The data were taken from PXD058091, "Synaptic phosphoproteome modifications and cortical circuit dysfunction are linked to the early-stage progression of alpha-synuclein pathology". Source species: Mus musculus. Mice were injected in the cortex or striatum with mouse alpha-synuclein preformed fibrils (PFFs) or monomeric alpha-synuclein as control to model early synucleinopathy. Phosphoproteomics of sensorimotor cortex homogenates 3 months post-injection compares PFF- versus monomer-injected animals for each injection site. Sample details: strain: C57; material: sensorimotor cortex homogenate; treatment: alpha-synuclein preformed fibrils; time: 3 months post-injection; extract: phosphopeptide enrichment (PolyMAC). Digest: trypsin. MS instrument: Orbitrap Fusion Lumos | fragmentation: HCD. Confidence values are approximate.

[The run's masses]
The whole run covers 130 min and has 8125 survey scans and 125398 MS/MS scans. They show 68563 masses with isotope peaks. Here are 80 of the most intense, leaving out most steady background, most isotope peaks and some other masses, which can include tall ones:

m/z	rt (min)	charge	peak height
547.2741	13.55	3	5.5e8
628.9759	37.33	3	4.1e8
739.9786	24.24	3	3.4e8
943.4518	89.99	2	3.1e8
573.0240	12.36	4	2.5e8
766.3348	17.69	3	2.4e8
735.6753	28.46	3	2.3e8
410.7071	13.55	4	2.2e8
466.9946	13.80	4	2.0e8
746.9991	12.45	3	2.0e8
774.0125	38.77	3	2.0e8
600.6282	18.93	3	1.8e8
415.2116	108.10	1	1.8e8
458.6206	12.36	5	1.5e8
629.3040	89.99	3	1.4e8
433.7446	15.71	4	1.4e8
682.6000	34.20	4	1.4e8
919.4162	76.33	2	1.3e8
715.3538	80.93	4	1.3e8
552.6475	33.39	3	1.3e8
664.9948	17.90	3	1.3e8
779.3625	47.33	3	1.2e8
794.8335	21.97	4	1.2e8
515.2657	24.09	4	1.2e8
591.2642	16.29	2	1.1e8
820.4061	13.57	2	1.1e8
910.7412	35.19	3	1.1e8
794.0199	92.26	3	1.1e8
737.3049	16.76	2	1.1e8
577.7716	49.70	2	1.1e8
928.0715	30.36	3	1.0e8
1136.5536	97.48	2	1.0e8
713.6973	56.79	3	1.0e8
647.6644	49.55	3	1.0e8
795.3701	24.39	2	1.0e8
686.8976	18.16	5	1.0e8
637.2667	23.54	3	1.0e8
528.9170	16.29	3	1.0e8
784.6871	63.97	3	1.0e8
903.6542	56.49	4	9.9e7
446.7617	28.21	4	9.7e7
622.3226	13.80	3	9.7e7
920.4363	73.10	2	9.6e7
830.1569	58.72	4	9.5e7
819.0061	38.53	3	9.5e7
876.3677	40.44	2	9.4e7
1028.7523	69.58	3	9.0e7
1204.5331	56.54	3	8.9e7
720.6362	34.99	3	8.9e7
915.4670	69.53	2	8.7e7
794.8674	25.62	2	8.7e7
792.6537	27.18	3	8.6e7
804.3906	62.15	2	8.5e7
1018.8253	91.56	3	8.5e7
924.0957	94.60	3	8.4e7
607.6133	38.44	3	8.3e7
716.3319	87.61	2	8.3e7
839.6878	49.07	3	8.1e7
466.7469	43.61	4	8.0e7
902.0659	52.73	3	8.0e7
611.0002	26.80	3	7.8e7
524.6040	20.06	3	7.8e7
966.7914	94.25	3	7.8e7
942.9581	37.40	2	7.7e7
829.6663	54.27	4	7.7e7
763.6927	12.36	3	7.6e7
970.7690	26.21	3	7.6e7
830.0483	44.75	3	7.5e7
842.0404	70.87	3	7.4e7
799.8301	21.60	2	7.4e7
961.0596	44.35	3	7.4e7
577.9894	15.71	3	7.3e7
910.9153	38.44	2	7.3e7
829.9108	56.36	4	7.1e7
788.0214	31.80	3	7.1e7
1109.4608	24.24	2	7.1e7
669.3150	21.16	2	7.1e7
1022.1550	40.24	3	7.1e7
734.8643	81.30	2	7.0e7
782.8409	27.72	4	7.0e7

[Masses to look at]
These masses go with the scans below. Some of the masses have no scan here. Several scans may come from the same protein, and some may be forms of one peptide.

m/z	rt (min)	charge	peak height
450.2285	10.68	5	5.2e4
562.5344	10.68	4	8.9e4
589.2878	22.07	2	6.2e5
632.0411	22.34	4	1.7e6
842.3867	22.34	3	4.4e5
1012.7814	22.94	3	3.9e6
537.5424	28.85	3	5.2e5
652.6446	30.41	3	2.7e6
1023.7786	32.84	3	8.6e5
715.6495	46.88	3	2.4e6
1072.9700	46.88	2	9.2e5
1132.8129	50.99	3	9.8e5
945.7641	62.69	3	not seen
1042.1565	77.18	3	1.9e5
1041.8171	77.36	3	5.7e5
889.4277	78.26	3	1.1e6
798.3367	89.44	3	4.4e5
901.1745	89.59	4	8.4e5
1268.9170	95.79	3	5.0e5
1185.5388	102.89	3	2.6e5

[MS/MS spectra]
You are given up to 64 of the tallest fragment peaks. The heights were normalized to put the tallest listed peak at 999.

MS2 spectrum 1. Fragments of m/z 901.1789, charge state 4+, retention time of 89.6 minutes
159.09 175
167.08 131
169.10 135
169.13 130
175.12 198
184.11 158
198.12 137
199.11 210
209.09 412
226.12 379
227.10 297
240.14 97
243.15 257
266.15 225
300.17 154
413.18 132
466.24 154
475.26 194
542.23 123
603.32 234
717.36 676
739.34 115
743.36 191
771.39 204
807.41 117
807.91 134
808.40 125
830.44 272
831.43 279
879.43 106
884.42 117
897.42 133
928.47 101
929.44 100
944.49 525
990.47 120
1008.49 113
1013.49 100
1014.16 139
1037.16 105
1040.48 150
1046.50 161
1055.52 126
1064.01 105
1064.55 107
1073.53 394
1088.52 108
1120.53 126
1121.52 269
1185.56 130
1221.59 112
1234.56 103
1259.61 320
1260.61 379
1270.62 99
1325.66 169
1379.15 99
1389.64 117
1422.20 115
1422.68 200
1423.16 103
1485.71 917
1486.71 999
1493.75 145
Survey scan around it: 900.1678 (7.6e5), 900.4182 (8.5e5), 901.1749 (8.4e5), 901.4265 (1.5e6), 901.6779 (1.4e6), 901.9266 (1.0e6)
Fragment ions: Imm-W = 159.09; y1 = 175.12; int PE-28 = 199.11; int PE-18 = 209.09; b2-17 = 226.12; int PE = 227.10; b2 = 243.15; b3 = 300.17; b5-98 = 466.24; y4 = 475.26; y5 = 603.32; y6 = 717.36; y12(2+) = 743.36; y13(2+) = 807.41; y13(2+) M+1 = 807.91; y7 = 830.44; b17(2+) = 929.44; y8 = 944.49; y26(3+) = 1013.49; y9-18 = 1055.52; y9 = 1073.53; y29(3+) = 1120.53; y10 = 1259.61; y10 M+1 = 1260.61; y22-18(2+) = 1325.66; y12 = 1485.71; y12 M+1 = 1486.71
Rank 1: NKGPS(+79.97)PVSSEGIKDFFSMKPEWENLNQSNVR (0.65); NKGPSPVSSEGIKDFFS(+79.97)MKPEWENLNQSNVR (0.15); NKGPSPVS(+79.97)SEGIKDFFSMKPEWENLNQSNVR (0.05); NKGPSPVSS(+79.97)EGIKDFFSMKPEWENLNQSNVR (0.05)
Localization is not certain.

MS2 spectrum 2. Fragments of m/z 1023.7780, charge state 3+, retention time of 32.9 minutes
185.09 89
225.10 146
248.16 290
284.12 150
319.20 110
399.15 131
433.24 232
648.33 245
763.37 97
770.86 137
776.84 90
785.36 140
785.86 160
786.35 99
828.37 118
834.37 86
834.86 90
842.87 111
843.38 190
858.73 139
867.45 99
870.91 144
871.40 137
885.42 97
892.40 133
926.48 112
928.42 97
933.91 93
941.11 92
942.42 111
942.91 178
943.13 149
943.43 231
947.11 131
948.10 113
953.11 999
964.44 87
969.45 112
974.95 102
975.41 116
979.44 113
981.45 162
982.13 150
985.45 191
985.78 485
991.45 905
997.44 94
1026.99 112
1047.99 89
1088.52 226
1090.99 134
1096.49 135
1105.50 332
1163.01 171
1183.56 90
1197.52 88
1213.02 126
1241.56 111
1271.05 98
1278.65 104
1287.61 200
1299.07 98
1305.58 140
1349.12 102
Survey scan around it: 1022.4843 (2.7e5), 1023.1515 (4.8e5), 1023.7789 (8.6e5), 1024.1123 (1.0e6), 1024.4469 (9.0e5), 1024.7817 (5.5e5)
Fragment ions: a2 = 185.09; y2 = 248.16; b3 = 284.12; b4 = 399.15; y4 = 433.24; y6 = 648.33; y7 = 763.37; b15-98(2+) = 785.36; b15-98(2+) M+1 = 785.86; b16-98(2+) = 842.87; b16-98(2+) M+1 = 843.38; b9 = 871.40; y8 = 892.40; b19-98(2+) = 942.42; y9 = 991.45; y10 = 1088.52; y20-18(2+) = 1090.99; b12-98 = 1197.52; y13 = 1287.61
Rank 1: DPADASGTRWAS(+79.97)SREDAGAPVEDSQGQTK (0.35); DPADAS(+79.97)GTRWASSREDAGAPVEDSQGQTK (0.25); DPADASGTRWASS(+79.97)REDAGAPVEDSQGQTK (0.20); DPADASGT(+79.97)RWASSREDAGAPVEDSQGQTK (0.05)
Localization is not certain.

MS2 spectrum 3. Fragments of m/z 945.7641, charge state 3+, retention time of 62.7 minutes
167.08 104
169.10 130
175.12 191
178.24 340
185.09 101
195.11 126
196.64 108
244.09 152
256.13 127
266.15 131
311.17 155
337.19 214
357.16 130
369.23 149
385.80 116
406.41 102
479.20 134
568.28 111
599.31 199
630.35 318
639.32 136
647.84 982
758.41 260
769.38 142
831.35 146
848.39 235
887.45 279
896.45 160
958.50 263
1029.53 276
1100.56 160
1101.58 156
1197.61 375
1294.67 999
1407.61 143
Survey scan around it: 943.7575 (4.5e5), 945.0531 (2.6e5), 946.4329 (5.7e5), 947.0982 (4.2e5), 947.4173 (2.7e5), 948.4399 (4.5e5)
Fragment ions: int PA = 169.10; y1 = 175.12; int PP = 195.11; int NE = 244.09; int PPA = 266.15; int PAAA = 311.17; int PPAA = 337.19; b4-17 = 479.20; y12(2+) = 599.31; y6 = 630.35; y13-17(2+) = 639.32; y13(2+) = 647.84; y7 = 758.41; y8 = 887.45; y9 = 958.50; y10 = 1029.53; y11 = 1100.56; y12 = 1197.61; y13 = 1294.67
Rank 1: QMHVS(+79.97)SVDYGNELPPAAAEQPTSIGR as its M+1 isotope (0.35); QMHVSS(+79.97)VDYGNELPPAAAEQPTSIGR as its M+1 isotope (0.30); QMHVSSVDY(+79.97)GNELPPAAAEQPTSIGR as its M+1 isotope (0.20); something else (0.15)
Localization is not certain.

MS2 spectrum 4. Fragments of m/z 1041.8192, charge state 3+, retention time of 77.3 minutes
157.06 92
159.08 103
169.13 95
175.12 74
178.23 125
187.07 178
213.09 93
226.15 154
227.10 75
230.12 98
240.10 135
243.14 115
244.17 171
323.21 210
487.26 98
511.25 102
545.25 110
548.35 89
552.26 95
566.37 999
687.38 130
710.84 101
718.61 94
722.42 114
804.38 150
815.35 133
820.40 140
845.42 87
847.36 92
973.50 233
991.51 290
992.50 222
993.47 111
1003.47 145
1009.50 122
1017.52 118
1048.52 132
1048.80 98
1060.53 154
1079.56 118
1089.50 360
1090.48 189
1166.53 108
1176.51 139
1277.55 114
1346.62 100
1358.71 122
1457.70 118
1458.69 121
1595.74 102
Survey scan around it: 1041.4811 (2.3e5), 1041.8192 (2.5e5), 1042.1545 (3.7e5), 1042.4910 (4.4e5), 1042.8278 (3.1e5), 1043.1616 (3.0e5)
Fragment ions: a2 = 159.08; b2 = 187.07; y2-18 = 226.15; y2 = 244.17; int PPK = 323.21; y10(2+) = 545.25; y5 = 566.37; y7-98 = 722.42; b10 = 815.35; y7 = 820.40; y10-98 = 991.51; y10 = 1089.50; y13 = 1346.62
Rank 1: ADSSSGGGPVFSSTGILEQGLSPGDSS(+79.97)PPKPK (0.80); ADSSSGGGPVFSSTGILEQGLSPGDS(+79.97)SPPKPK (0.10)
Localization is not certain.

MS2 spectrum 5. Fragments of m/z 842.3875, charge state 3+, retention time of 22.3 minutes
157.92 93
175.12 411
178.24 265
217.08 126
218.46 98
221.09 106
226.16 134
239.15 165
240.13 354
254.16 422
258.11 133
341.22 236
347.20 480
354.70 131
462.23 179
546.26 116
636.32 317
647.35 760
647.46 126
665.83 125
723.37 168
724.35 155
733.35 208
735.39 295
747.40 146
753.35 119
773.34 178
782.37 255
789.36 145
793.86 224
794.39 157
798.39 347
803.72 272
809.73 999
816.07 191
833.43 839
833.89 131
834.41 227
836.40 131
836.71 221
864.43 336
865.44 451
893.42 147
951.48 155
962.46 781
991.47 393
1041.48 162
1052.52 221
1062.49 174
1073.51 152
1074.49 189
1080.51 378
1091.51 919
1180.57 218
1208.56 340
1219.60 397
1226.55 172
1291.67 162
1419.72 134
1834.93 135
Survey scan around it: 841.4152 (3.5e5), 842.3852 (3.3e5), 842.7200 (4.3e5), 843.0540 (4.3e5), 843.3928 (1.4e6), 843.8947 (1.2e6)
Fragment ions: y1 = 175.12; int ES = 217.08; b2 = 254.16; int EQ = 258.11; y3 = 347.20; y4 = 462.23; y9(2+) = 546.26; b6-98 = 636.32; y6 = 647.35; y11-17(2+) = 665.83; b13-98(2+) = 733.35; b7-98 = 735.39; b13-18(2+) = 773.34; y13(2+) = 782.37; p-98(3+) = 809.73; y7 = 833.43; p-18(3+) = 836.40; p-17(3+) = 836.71; b8-98 = 864.43; b9-98 = 951.48; y8 = 962.46; y9-18 = 1073.51; y9-17 = 1074.49; b10-98 = 1080.51; y9 = 1091.51; b11-98 = 1208.56; y10 = 1219.60
Rank 1: RPQANS(+79.97)VESEQKEEWGKDTAR (0.99)

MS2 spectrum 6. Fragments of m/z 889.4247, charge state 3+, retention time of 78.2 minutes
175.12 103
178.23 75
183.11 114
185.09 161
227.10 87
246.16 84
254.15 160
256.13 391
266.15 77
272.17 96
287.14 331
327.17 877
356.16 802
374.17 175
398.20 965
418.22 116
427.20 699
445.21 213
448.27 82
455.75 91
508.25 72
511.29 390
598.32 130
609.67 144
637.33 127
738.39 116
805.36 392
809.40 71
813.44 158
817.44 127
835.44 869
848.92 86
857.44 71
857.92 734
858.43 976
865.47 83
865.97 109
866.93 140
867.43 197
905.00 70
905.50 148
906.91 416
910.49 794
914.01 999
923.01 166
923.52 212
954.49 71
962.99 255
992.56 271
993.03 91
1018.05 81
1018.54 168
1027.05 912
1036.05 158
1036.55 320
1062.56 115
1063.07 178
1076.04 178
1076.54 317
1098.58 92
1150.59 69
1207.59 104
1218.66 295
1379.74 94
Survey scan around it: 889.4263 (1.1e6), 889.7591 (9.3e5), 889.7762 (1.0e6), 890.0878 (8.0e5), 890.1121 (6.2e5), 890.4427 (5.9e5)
Fragment ions: y1 = 175.12; b2 = 185.09; y2 = 246.16; b3 = 256.13; int APP = 266.15; b4 = 327.17; b5 = 398.20; y9(2+) = 455.75; b6 = 511.29; b7 = 598.32; b8-18 = 637.33; y20-98(2+) = 809.40; y8 = 813.44; y21-98(2+) = 857.92; y21-98(2+) M+1 = 858.43; y21(2+) = 906.91; y9 = 910.49; y14-98 = 1207.59
Rank 1: (+42.01)-AAAAALSGAGAPPAGGGAGGGGS(+79.97)PPGGWAVAR (0.90)

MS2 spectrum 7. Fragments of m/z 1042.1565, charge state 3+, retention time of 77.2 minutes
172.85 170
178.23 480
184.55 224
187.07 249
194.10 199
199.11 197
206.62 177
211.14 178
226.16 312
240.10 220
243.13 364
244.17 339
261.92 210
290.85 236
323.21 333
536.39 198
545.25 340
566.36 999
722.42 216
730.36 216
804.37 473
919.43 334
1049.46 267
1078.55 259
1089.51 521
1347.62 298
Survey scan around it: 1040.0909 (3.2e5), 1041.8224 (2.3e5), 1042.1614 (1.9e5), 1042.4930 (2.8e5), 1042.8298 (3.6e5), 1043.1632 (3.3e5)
Fragment ions: b2 = 187.07; y2-18 = 226.16; y2 = 244.17; int PPK = 323.21; y10(2+) = 545.25; y5 = 566.36; y7-98 = 722.42; b12 = 1049.46; y11-98 = 1078.55; y10 = 1089.51
Rank 1: ADSSSGGGPVFSSTGILEQGLSPGDSS(+79.97)PPKPK as its M+1 isotope (0.50); ADSSSGGGPVFSSTGILEQGLSPGDS(+79.97)SPPKPK as its M+1 isotope (0.05); something else (0.45)
Localization is not certain.

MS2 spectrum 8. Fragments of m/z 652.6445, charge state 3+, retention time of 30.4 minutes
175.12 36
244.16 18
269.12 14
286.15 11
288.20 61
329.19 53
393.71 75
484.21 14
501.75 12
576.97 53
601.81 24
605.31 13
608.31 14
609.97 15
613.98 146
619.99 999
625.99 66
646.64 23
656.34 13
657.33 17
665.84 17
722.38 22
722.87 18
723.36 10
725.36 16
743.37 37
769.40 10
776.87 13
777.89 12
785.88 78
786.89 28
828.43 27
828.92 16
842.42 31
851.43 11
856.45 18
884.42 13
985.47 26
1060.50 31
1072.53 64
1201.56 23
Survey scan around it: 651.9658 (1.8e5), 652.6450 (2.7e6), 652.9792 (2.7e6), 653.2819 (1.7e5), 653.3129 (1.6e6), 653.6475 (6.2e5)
Fragment ions: y1 = 175.12; b2-17 = 269.12; b2 = 286.15; y2 = 288.20; y6-98(2+) = 329.19; y7-98(2+) = 393.71; y9-98(2+) = 501.75; y11-98(2+) = 601.81; p-98(3+) = 619.99; p-18(3+) = 646.64; b5 = 656.34; y12-98(2+) = 665.84; y13-98(2+) = 722.38; b6-18 = 725.36; b6 = 743.37; b14-98(2+) = 785.88; y14-98(2+) = 786.89; b15-98(2+) = 842.42; b7 = 856.45; b9 = 1072.53; b10 = 1201.56
Rank 1: EREIQSITDES(+79.97)RGSIR (0.50); EREIQSITDESRGS(+79.97)IR (0.45)
Localization is not certain.

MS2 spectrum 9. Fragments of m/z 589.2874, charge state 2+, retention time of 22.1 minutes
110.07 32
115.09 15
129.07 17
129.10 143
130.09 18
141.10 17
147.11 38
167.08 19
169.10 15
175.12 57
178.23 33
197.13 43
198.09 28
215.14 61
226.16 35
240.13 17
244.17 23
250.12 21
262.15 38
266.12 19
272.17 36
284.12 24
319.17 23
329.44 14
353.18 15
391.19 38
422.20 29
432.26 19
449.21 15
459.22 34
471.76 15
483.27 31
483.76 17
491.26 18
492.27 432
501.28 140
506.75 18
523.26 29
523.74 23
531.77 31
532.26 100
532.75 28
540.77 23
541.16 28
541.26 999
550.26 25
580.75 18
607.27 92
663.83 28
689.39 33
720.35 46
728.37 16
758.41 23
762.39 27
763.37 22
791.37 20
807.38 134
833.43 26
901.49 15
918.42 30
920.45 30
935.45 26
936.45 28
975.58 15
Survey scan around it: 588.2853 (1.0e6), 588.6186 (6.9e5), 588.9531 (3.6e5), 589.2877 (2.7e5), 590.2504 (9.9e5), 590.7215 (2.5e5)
Fragment ions: y1 = 175.12; a2 = 215.14; y2 = 262.15; b3-18 = 353.18; y3 = 391.19; y8-18(2+) = 459.22; y5 = 607.27; y6 = 720.35; y7 = 807.38; y8-17 = 918.42; y8 = 935.45; y8 M+1 = 936.45
Rank 1: EIQSITDESR (0.99)

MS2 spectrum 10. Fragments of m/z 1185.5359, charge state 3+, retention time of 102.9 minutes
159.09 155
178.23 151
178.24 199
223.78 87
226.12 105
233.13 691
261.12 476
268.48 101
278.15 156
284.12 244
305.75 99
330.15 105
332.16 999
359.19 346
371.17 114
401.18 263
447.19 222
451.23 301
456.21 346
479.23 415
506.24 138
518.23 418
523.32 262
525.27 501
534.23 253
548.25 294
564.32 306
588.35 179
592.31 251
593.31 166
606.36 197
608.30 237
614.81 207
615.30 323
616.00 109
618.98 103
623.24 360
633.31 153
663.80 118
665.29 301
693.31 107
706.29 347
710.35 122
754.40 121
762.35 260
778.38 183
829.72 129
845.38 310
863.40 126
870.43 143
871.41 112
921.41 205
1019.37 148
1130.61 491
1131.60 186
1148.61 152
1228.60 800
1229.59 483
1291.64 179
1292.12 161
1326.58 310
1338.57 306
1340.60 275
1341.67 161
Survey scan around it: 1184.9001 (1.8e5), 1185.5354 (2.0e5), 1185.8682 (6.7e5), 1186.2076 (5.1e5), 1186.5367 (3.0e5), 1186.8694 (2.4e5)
Fragment ions: Imm-W = 159.09; b3 = 284.12; int APY = 332.16; y3 = 359.19; int PSW = 371.17; b4 = 447.19; int PYAF = 479.23; b5 = 518.23; int PPLSK = 523.32; y5-98 = 525.27; int PSWY = 534.23; int PYAFL = 592.31; y11-98(2+) = 614.81; y5 = 623.24; int PSWYV = 633.31; y11(2+) = 663.80; b6 = 665.29; y6-98 = 706.29; int PSWYVE = 762.35; b7 = 778.38; y8-98 = 921.41; y8 = 1019.37; y11-98 = 1228.60; y11 = 1326.58; y22(2+) = 1340.60; y12-98 = 1341.67
Rank 1: DAPYAFLPSWYVETMTQDLPPLSKT(+79.97)PS(+79.97)PKD (0.65); DAPYAFLPSWYVETMTQDLPPLS(+79.97)KTPS(+79.97)PKD (0.25)
Localization is not certain.

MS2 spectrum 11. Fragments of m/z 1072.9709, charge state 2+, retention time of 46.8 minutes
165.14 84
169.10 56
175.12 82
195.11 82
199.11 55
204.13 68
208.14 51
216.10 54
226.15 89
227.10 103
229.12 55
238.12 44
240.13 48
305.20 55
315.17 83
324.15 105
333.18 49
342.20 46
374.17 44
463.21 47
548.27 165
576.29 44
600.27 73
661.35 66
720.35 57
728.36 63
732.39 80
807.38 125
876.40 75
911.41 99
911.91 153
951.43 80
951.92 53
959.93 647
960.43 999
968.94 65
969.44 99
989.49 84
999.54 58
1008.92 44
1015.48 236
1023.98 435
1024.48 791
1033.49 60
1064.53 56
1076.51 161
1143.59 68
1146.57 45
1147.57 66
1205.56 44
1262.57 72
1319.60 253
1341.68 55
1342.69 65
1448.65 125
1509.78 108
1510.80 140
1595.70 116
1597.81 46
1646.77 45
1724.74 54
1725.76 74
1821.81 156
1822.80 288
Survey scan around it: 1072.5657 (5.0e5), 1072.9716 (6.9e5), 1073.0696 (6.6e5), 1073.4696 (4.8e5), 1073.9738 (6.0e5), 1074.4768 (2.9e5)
Fragment ions: y1 = 175.12; b2-18 = 208.14; b2 = 226.15; b3-18 = 305.20; int PPE = 324.15; int PEF = 374.17; y3 = 463.21; y4 = 576.29; int PPEFE = 600.27; y6 = 720.35; b6 = 728.36; y7 = 807.38; y8-98 = 876.40; y17-98(2+) = 911.41; y17-98(2+) M+1 = 911.91; y18-98(2+) = 959.93; y18-98(2+) M+1 = 960.43; y9-98 = 989.49; y18(2+) = 1008.92; p-98(2+) = 1023.98; p-98(2+) M+1 = 1024.48; y10-98 = 1076.51; y11-98 = 1205.56; y12-98 = 1262.57; y13-98 = 1319.60; y14-98 = 1448.65; y15-98 = 1595.70; y16-98 = 1724.74; y17-98 = 1821.81
Rank 1: KPPEFEGGESLS(+79.97)SGSLC(+57.02)QR (0.95)

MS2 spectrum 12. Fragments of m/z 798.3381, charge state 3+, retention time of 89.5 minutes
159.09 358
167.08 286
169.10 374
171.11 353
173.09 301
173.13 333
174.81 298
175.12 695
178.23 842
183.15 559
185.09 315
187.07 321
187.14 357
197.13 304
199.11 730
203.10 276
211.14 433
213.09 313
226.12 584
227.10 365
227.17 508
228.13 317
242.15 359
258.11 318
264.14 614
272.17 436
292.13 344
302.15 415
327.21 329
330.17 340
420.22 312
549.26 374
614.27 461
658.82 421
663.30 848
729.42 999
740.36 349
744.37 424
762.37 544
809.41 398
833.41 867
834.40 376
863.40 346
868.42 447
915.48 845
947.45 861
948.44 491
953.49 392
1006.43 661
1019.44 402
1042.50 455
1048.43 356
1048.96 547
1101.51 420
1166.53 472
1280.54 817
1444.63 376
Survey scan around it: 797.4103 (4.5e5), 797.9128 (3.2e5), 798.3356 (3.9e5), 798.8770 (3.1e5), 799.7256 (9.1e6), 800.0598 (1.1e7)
Fragment ions: Imm-W = 159.09; a2 = 171.11; y1 = 175.12; b2 = 199.11; y4 = 549.26; y5 = 663.30; y6 = 762.37; y7 = 833.41; y8 = 947.45; y11 = 1280.54
Rank 1: TPS(+79.97)ADLFHYDSMNAVNWGMR as its M+1 isotope (0.70); T(+79.97)PSADLFHYDSMNAVNWGMR as its M+1 isotope (0.05); TPSADLFHYDS(+79.97)MNAVNWGMR as its M+1 isotope (0.05); TPSADLFHY(+79.97)DSMNAVNWGMR as its M+1 isotope (0.05)
Localization is not certain.

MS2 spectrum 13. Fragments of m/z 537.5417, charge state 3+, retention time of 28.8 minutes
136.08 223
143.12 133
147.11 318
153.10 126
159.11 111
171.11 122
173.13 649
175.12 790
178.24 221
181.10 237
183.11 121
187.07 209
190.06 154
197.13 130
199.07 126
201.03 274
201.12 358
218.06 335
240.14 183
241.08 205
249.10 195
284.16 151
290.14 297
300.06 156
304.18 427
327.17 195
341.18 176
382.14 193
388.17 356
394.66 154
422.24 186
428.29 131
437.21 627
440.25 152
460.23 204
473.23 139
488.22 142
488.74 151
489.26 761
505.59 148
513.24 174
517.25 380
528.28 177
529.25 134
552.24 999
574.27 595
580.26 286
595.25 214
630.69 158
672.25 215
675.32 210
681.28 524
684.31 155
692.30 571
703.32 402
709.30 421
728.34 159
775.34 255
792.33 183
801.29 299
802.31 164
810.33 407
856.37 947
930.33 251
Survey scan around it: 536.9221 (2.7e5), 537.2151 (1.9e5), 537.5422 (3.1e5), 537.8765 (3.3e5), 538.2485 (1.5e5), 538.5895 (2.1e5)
Fragment ions: y1 = 175.12; y2 = 290.14; b2 = 304.18; y3 = 437.21; b4-98 = 460.23; b5-98 = 517.25; y4 = 552.24; b6-98 = 574.27; b6 = 672.25; y5 = 681.28; b7-98 = 703.32; b7 = 801.29; y6 = 810.33; b8 = 930.33
Rank 1: RFS(+79.97)SGGEEEDFDR (0.60); RFSS(+79.97)GGEEEDFDR (0.35)
Localization is not certain.

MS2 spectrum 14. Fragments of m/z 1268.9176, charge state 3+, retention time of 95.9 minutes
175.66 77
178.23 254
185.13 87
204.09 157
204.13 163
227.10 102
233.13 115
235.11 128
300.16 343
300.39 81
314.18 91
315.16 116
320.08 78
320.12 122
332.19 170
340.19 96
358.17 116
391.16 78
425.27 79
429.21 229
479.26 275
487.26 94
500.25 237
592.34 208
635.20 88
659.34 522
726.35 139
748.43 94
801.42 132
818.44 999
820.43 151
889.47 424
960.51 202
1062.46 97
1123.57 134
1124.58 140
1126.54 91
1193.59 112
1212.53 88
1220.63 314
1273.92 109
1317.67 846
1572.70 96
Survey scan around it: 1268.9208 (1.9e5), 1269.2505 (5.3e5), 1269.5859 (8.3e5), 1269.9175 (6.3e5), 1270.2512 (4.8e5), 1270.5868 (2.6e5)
Fragment ions: b2 = 185.13; y2 = 204.13; int PE = 227.10; int FS = 235.11; b3 = 300.16; y3-18 = 314.18; y3-17 = 315.16; int DFG = 320.12; y3 = 332.19; int PEL = 340.19; int PPY = 358.17; int NEF = 391.16; b4-18 = 429.21; y4 = 479.26; int PELF = 487.26; int PPYAA = 500.25; y5 = 592.34; y12(2+) = 659.34; y7-17 = 801.42; y7 = 818.44; y8 = 889.47; y9 = 960.51; y10 = 1123.57; b11-17 = 1212.53; y11 = 1220.63; y12 = 1317.67
Rank 1: IADFGFSNEFTVGNKLDTFC(+57.02)GS(+79.97)PPYAAPELFQGK (0.55); IADFGFSNEFTVGNKLDT(+79.97)FC(+57.02)GSPPYAAPELFQGK (0.15); IADFGFS(+79.97)NEFTVGNKLDTFC(+57.02)GSPPYAAPELFQGK (0.10); IADFGFSNEFT(+79.97)VGNKLDTFC(+57.02)GSPPYAAPELFQGK (0.05)
Localization is not certain.

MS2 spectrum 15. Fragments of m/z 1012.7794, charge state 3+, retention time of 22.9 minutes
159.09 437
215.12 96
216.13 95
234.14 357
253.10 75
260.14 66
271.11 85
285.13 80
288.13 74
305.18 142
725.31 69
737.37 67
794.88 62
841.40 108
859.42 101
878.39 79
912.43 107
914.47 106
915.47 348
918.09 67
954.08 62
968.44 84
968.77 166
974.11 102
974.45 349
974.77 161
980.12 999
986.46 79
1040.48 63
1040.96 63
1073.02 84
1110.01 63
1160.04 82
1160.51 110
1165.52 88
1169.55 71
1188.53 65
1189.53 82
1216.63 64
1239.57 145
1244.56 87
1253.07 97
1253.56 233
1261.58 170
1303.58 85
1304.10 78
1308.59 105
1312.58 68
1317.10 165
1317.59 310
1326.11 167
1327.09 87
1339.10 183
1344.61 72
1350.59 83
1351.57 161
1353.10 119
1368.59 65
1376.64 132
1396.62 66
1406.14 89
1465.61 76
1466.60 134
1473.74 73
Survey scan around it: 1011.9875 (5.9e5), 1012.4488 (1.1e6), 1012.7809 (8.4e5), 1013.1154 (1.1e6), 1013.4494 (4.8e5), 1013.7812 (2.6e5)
Fragment ions: Imm-W = 159.09; y2-18 = 216.13; y2 = 234.14; a2 = 260.14; b2 = 288.13; y3 = 305.18; b7 = 725.31; y8-18 = 841.40; y8 = 859.42; b9 = 968.44; p-98(3+) = 980.12; b19-98(2+) = 1040.48; b22-98(2+) = 1189.53; y22-18(2+) = 1244.56; b12 = 1253.56; y24-98(2+) = 1261.58; b24-98(2+) = 1317.59; y25-98(2+) = 1326.11; b13-18 = 1350.59; b13-17 = 1351.57; b25-98(2+) = 1353.10; b13 = 1368.59; y26-98(2+) = 1376.64; b26-98(2+) = 1396.62; b14-18 = 1465.61; b14-17 = 1466.60
Rank 1: WTEGGGHSREGVDDQ(+0.98)ES(+79.97)LRPSNQQASK (0.55); WTEGGGHSREGVDDQES(+79.97)LRPSN(+0.98)QQASK (0.20); WTEGGGHSREGVDDQES(+79.97)LRPSNQQASK as its M+1 isotope (0.05); something else (0.20)
The extra dalton could be deamidation or an isotope peak.

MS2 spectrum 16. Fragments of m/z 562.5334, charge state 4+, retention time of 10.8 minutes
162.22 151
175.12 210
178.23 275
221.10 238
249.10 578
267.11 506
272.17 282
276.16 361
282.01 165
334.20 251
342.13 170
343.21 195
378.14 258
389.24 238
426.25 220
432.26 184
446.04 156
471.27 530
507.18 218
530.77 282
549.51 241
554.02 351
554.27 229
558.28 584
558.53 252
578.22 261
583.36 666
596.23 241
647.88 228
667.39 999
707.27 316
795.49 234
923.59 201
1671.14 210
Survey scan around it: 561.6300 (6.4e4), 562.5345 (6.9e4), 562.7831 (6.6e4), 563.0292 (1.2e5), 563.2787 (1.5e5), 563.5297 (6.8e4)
Fragment ions: y1 = 175.12; b2-18 = 249.10; b2 = 267.11; y2 = 272.17; y6(2+) = 334.20; y3 = 343.21; b3-18 = 378.14; y11(3+) = 389.24; y12(3+) = 432.26; y4 = 471.27; b4-18 = 507.18; p-17(4+) = 558.28; p-17(4+) M+1 = 558.53; b5-18 = 578.22; y11(2+) = 583.36; b5 = 596.23; y12(2+) = 647.88; y6 = 667.39; b6-18 = 707.27; y7 = 795.49; y8 = 923.59
Rank 1: EHEEAENNEGGKKKPVQAPR (0.99)

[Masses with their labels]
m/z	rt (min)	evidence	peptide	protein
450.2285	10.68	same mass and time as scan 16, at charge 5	EHEEAENNEGGKKKPVQAPR	Slc12a5
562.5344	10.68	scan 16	EHEEAENNEGGKKKPVQAPR	Slc12a5
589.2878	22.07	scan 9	EIQSITDESR	Slc12a5
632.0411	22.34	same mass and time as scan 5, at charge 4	RPQANS(+79.97)VESEQKEEWGKDTAR	Mark1
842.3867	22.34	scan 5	RPQANS(+79.97)VESEQKEEWGKDTAR	Mark1
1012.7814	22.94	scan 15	WTEGGGHSREGVDDQ(+0.98)ES(+79.97)LRPSNQQASK (uncertain)	Chgb
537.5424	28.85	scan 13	RFS(+79.97)SGGEEEDFDR (site uncertain)	Ablim3
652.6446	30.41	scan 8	EREIQSITDES(+79.97)RGSIR (site uncertain)	Slc12a5
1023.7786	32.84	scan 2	DPADASGTRWAS(+79.97)SREDAGAPVEDSQGQTK (site uncertain)	Chgb
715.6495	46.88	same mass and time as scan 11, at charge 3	KPPEFEGGESLS(+79.97)SGSLC(+57.02)QR	Mark1
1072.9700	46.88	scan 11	KPPEFEGGESLS(+79.97)SGSLC(+57.02)QR	Mark1
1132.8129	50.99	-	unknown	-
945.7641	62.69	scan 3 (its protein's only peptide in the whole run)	QMHVS(+79.97)SVDYGNELPPAAAEQPTSIGR as its M+1 isotope (site uncertain)	Syt6 (rests on one peptide)
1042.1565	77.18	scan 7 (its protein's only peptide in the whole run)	ADSSSGGGPVFSSTGILEQGLSPGDSS(+79.97)PPKPK as its M+1 isotope (uncertain)	Arhgap17, if the peptide is right (rests on one peptide)
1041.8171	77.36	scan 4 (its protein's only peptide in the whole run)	ADSSSGGGPVFSSTGILEQGLSPGDSS(+79.97)PPKPK (site uncertain)	Arhgap17 (rests on one peptide)
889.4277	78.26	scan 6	(+42.01)-AAAAALSGAGAPPAGGGAGGGGS(+79.97)PPGGWAVAR	Foxk2
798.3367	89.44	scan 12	TPS(+79.97)ADLFHYDSMNAVNWGMR as its M+1 isotope (site uncertain)	Ablim3
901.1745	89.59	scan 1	NKGPS(+79.97)PVSSEGIKDFFSMKPEWENLNQSNVR (site uncertain)	Slc12a5
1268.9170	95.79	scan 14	IADFGFSNEFTVGNKLDTFC(+57.02)GS(+79.97)PPYAAPELFQGK (site uncertain)	Mark1
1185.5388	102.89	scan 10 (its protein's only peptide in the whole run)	DAPYAFLPSWYVETMTQDLPPLSKT(+79.97)PS(+79.97)PKD (site uncertain)	Dxo (rests on one peptide)

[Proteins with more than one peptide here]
- Scans 1, 8, 9 and 16: 4 peptides of Solute carrier family 12 member 5 (Slc12a5, Q91V14). These scans cover residues 100-119, 950-965 and 1040-1070 of its 1138 residues.
- Scans 2 and 15: 2 peptides of Secretogranin-1 (Chgb, P16014). These scans cover residues 88-116 and 122-148 of its 677 residues.
- Scans 5, 11 and 14: 3 peptides of Serine/threonine-protein kinase MARK1 (Mark1, Q8VHJ5). These scans cover residues 198-231, 371-389 and 439-459 of its 795 residues.
- Scans 12 and 13: 2 peptides of Actin-binding LIM protein 3 (Ablim3, Q69ZX8). These scans cover residues 500-512 and 596-615 of its 682 residues.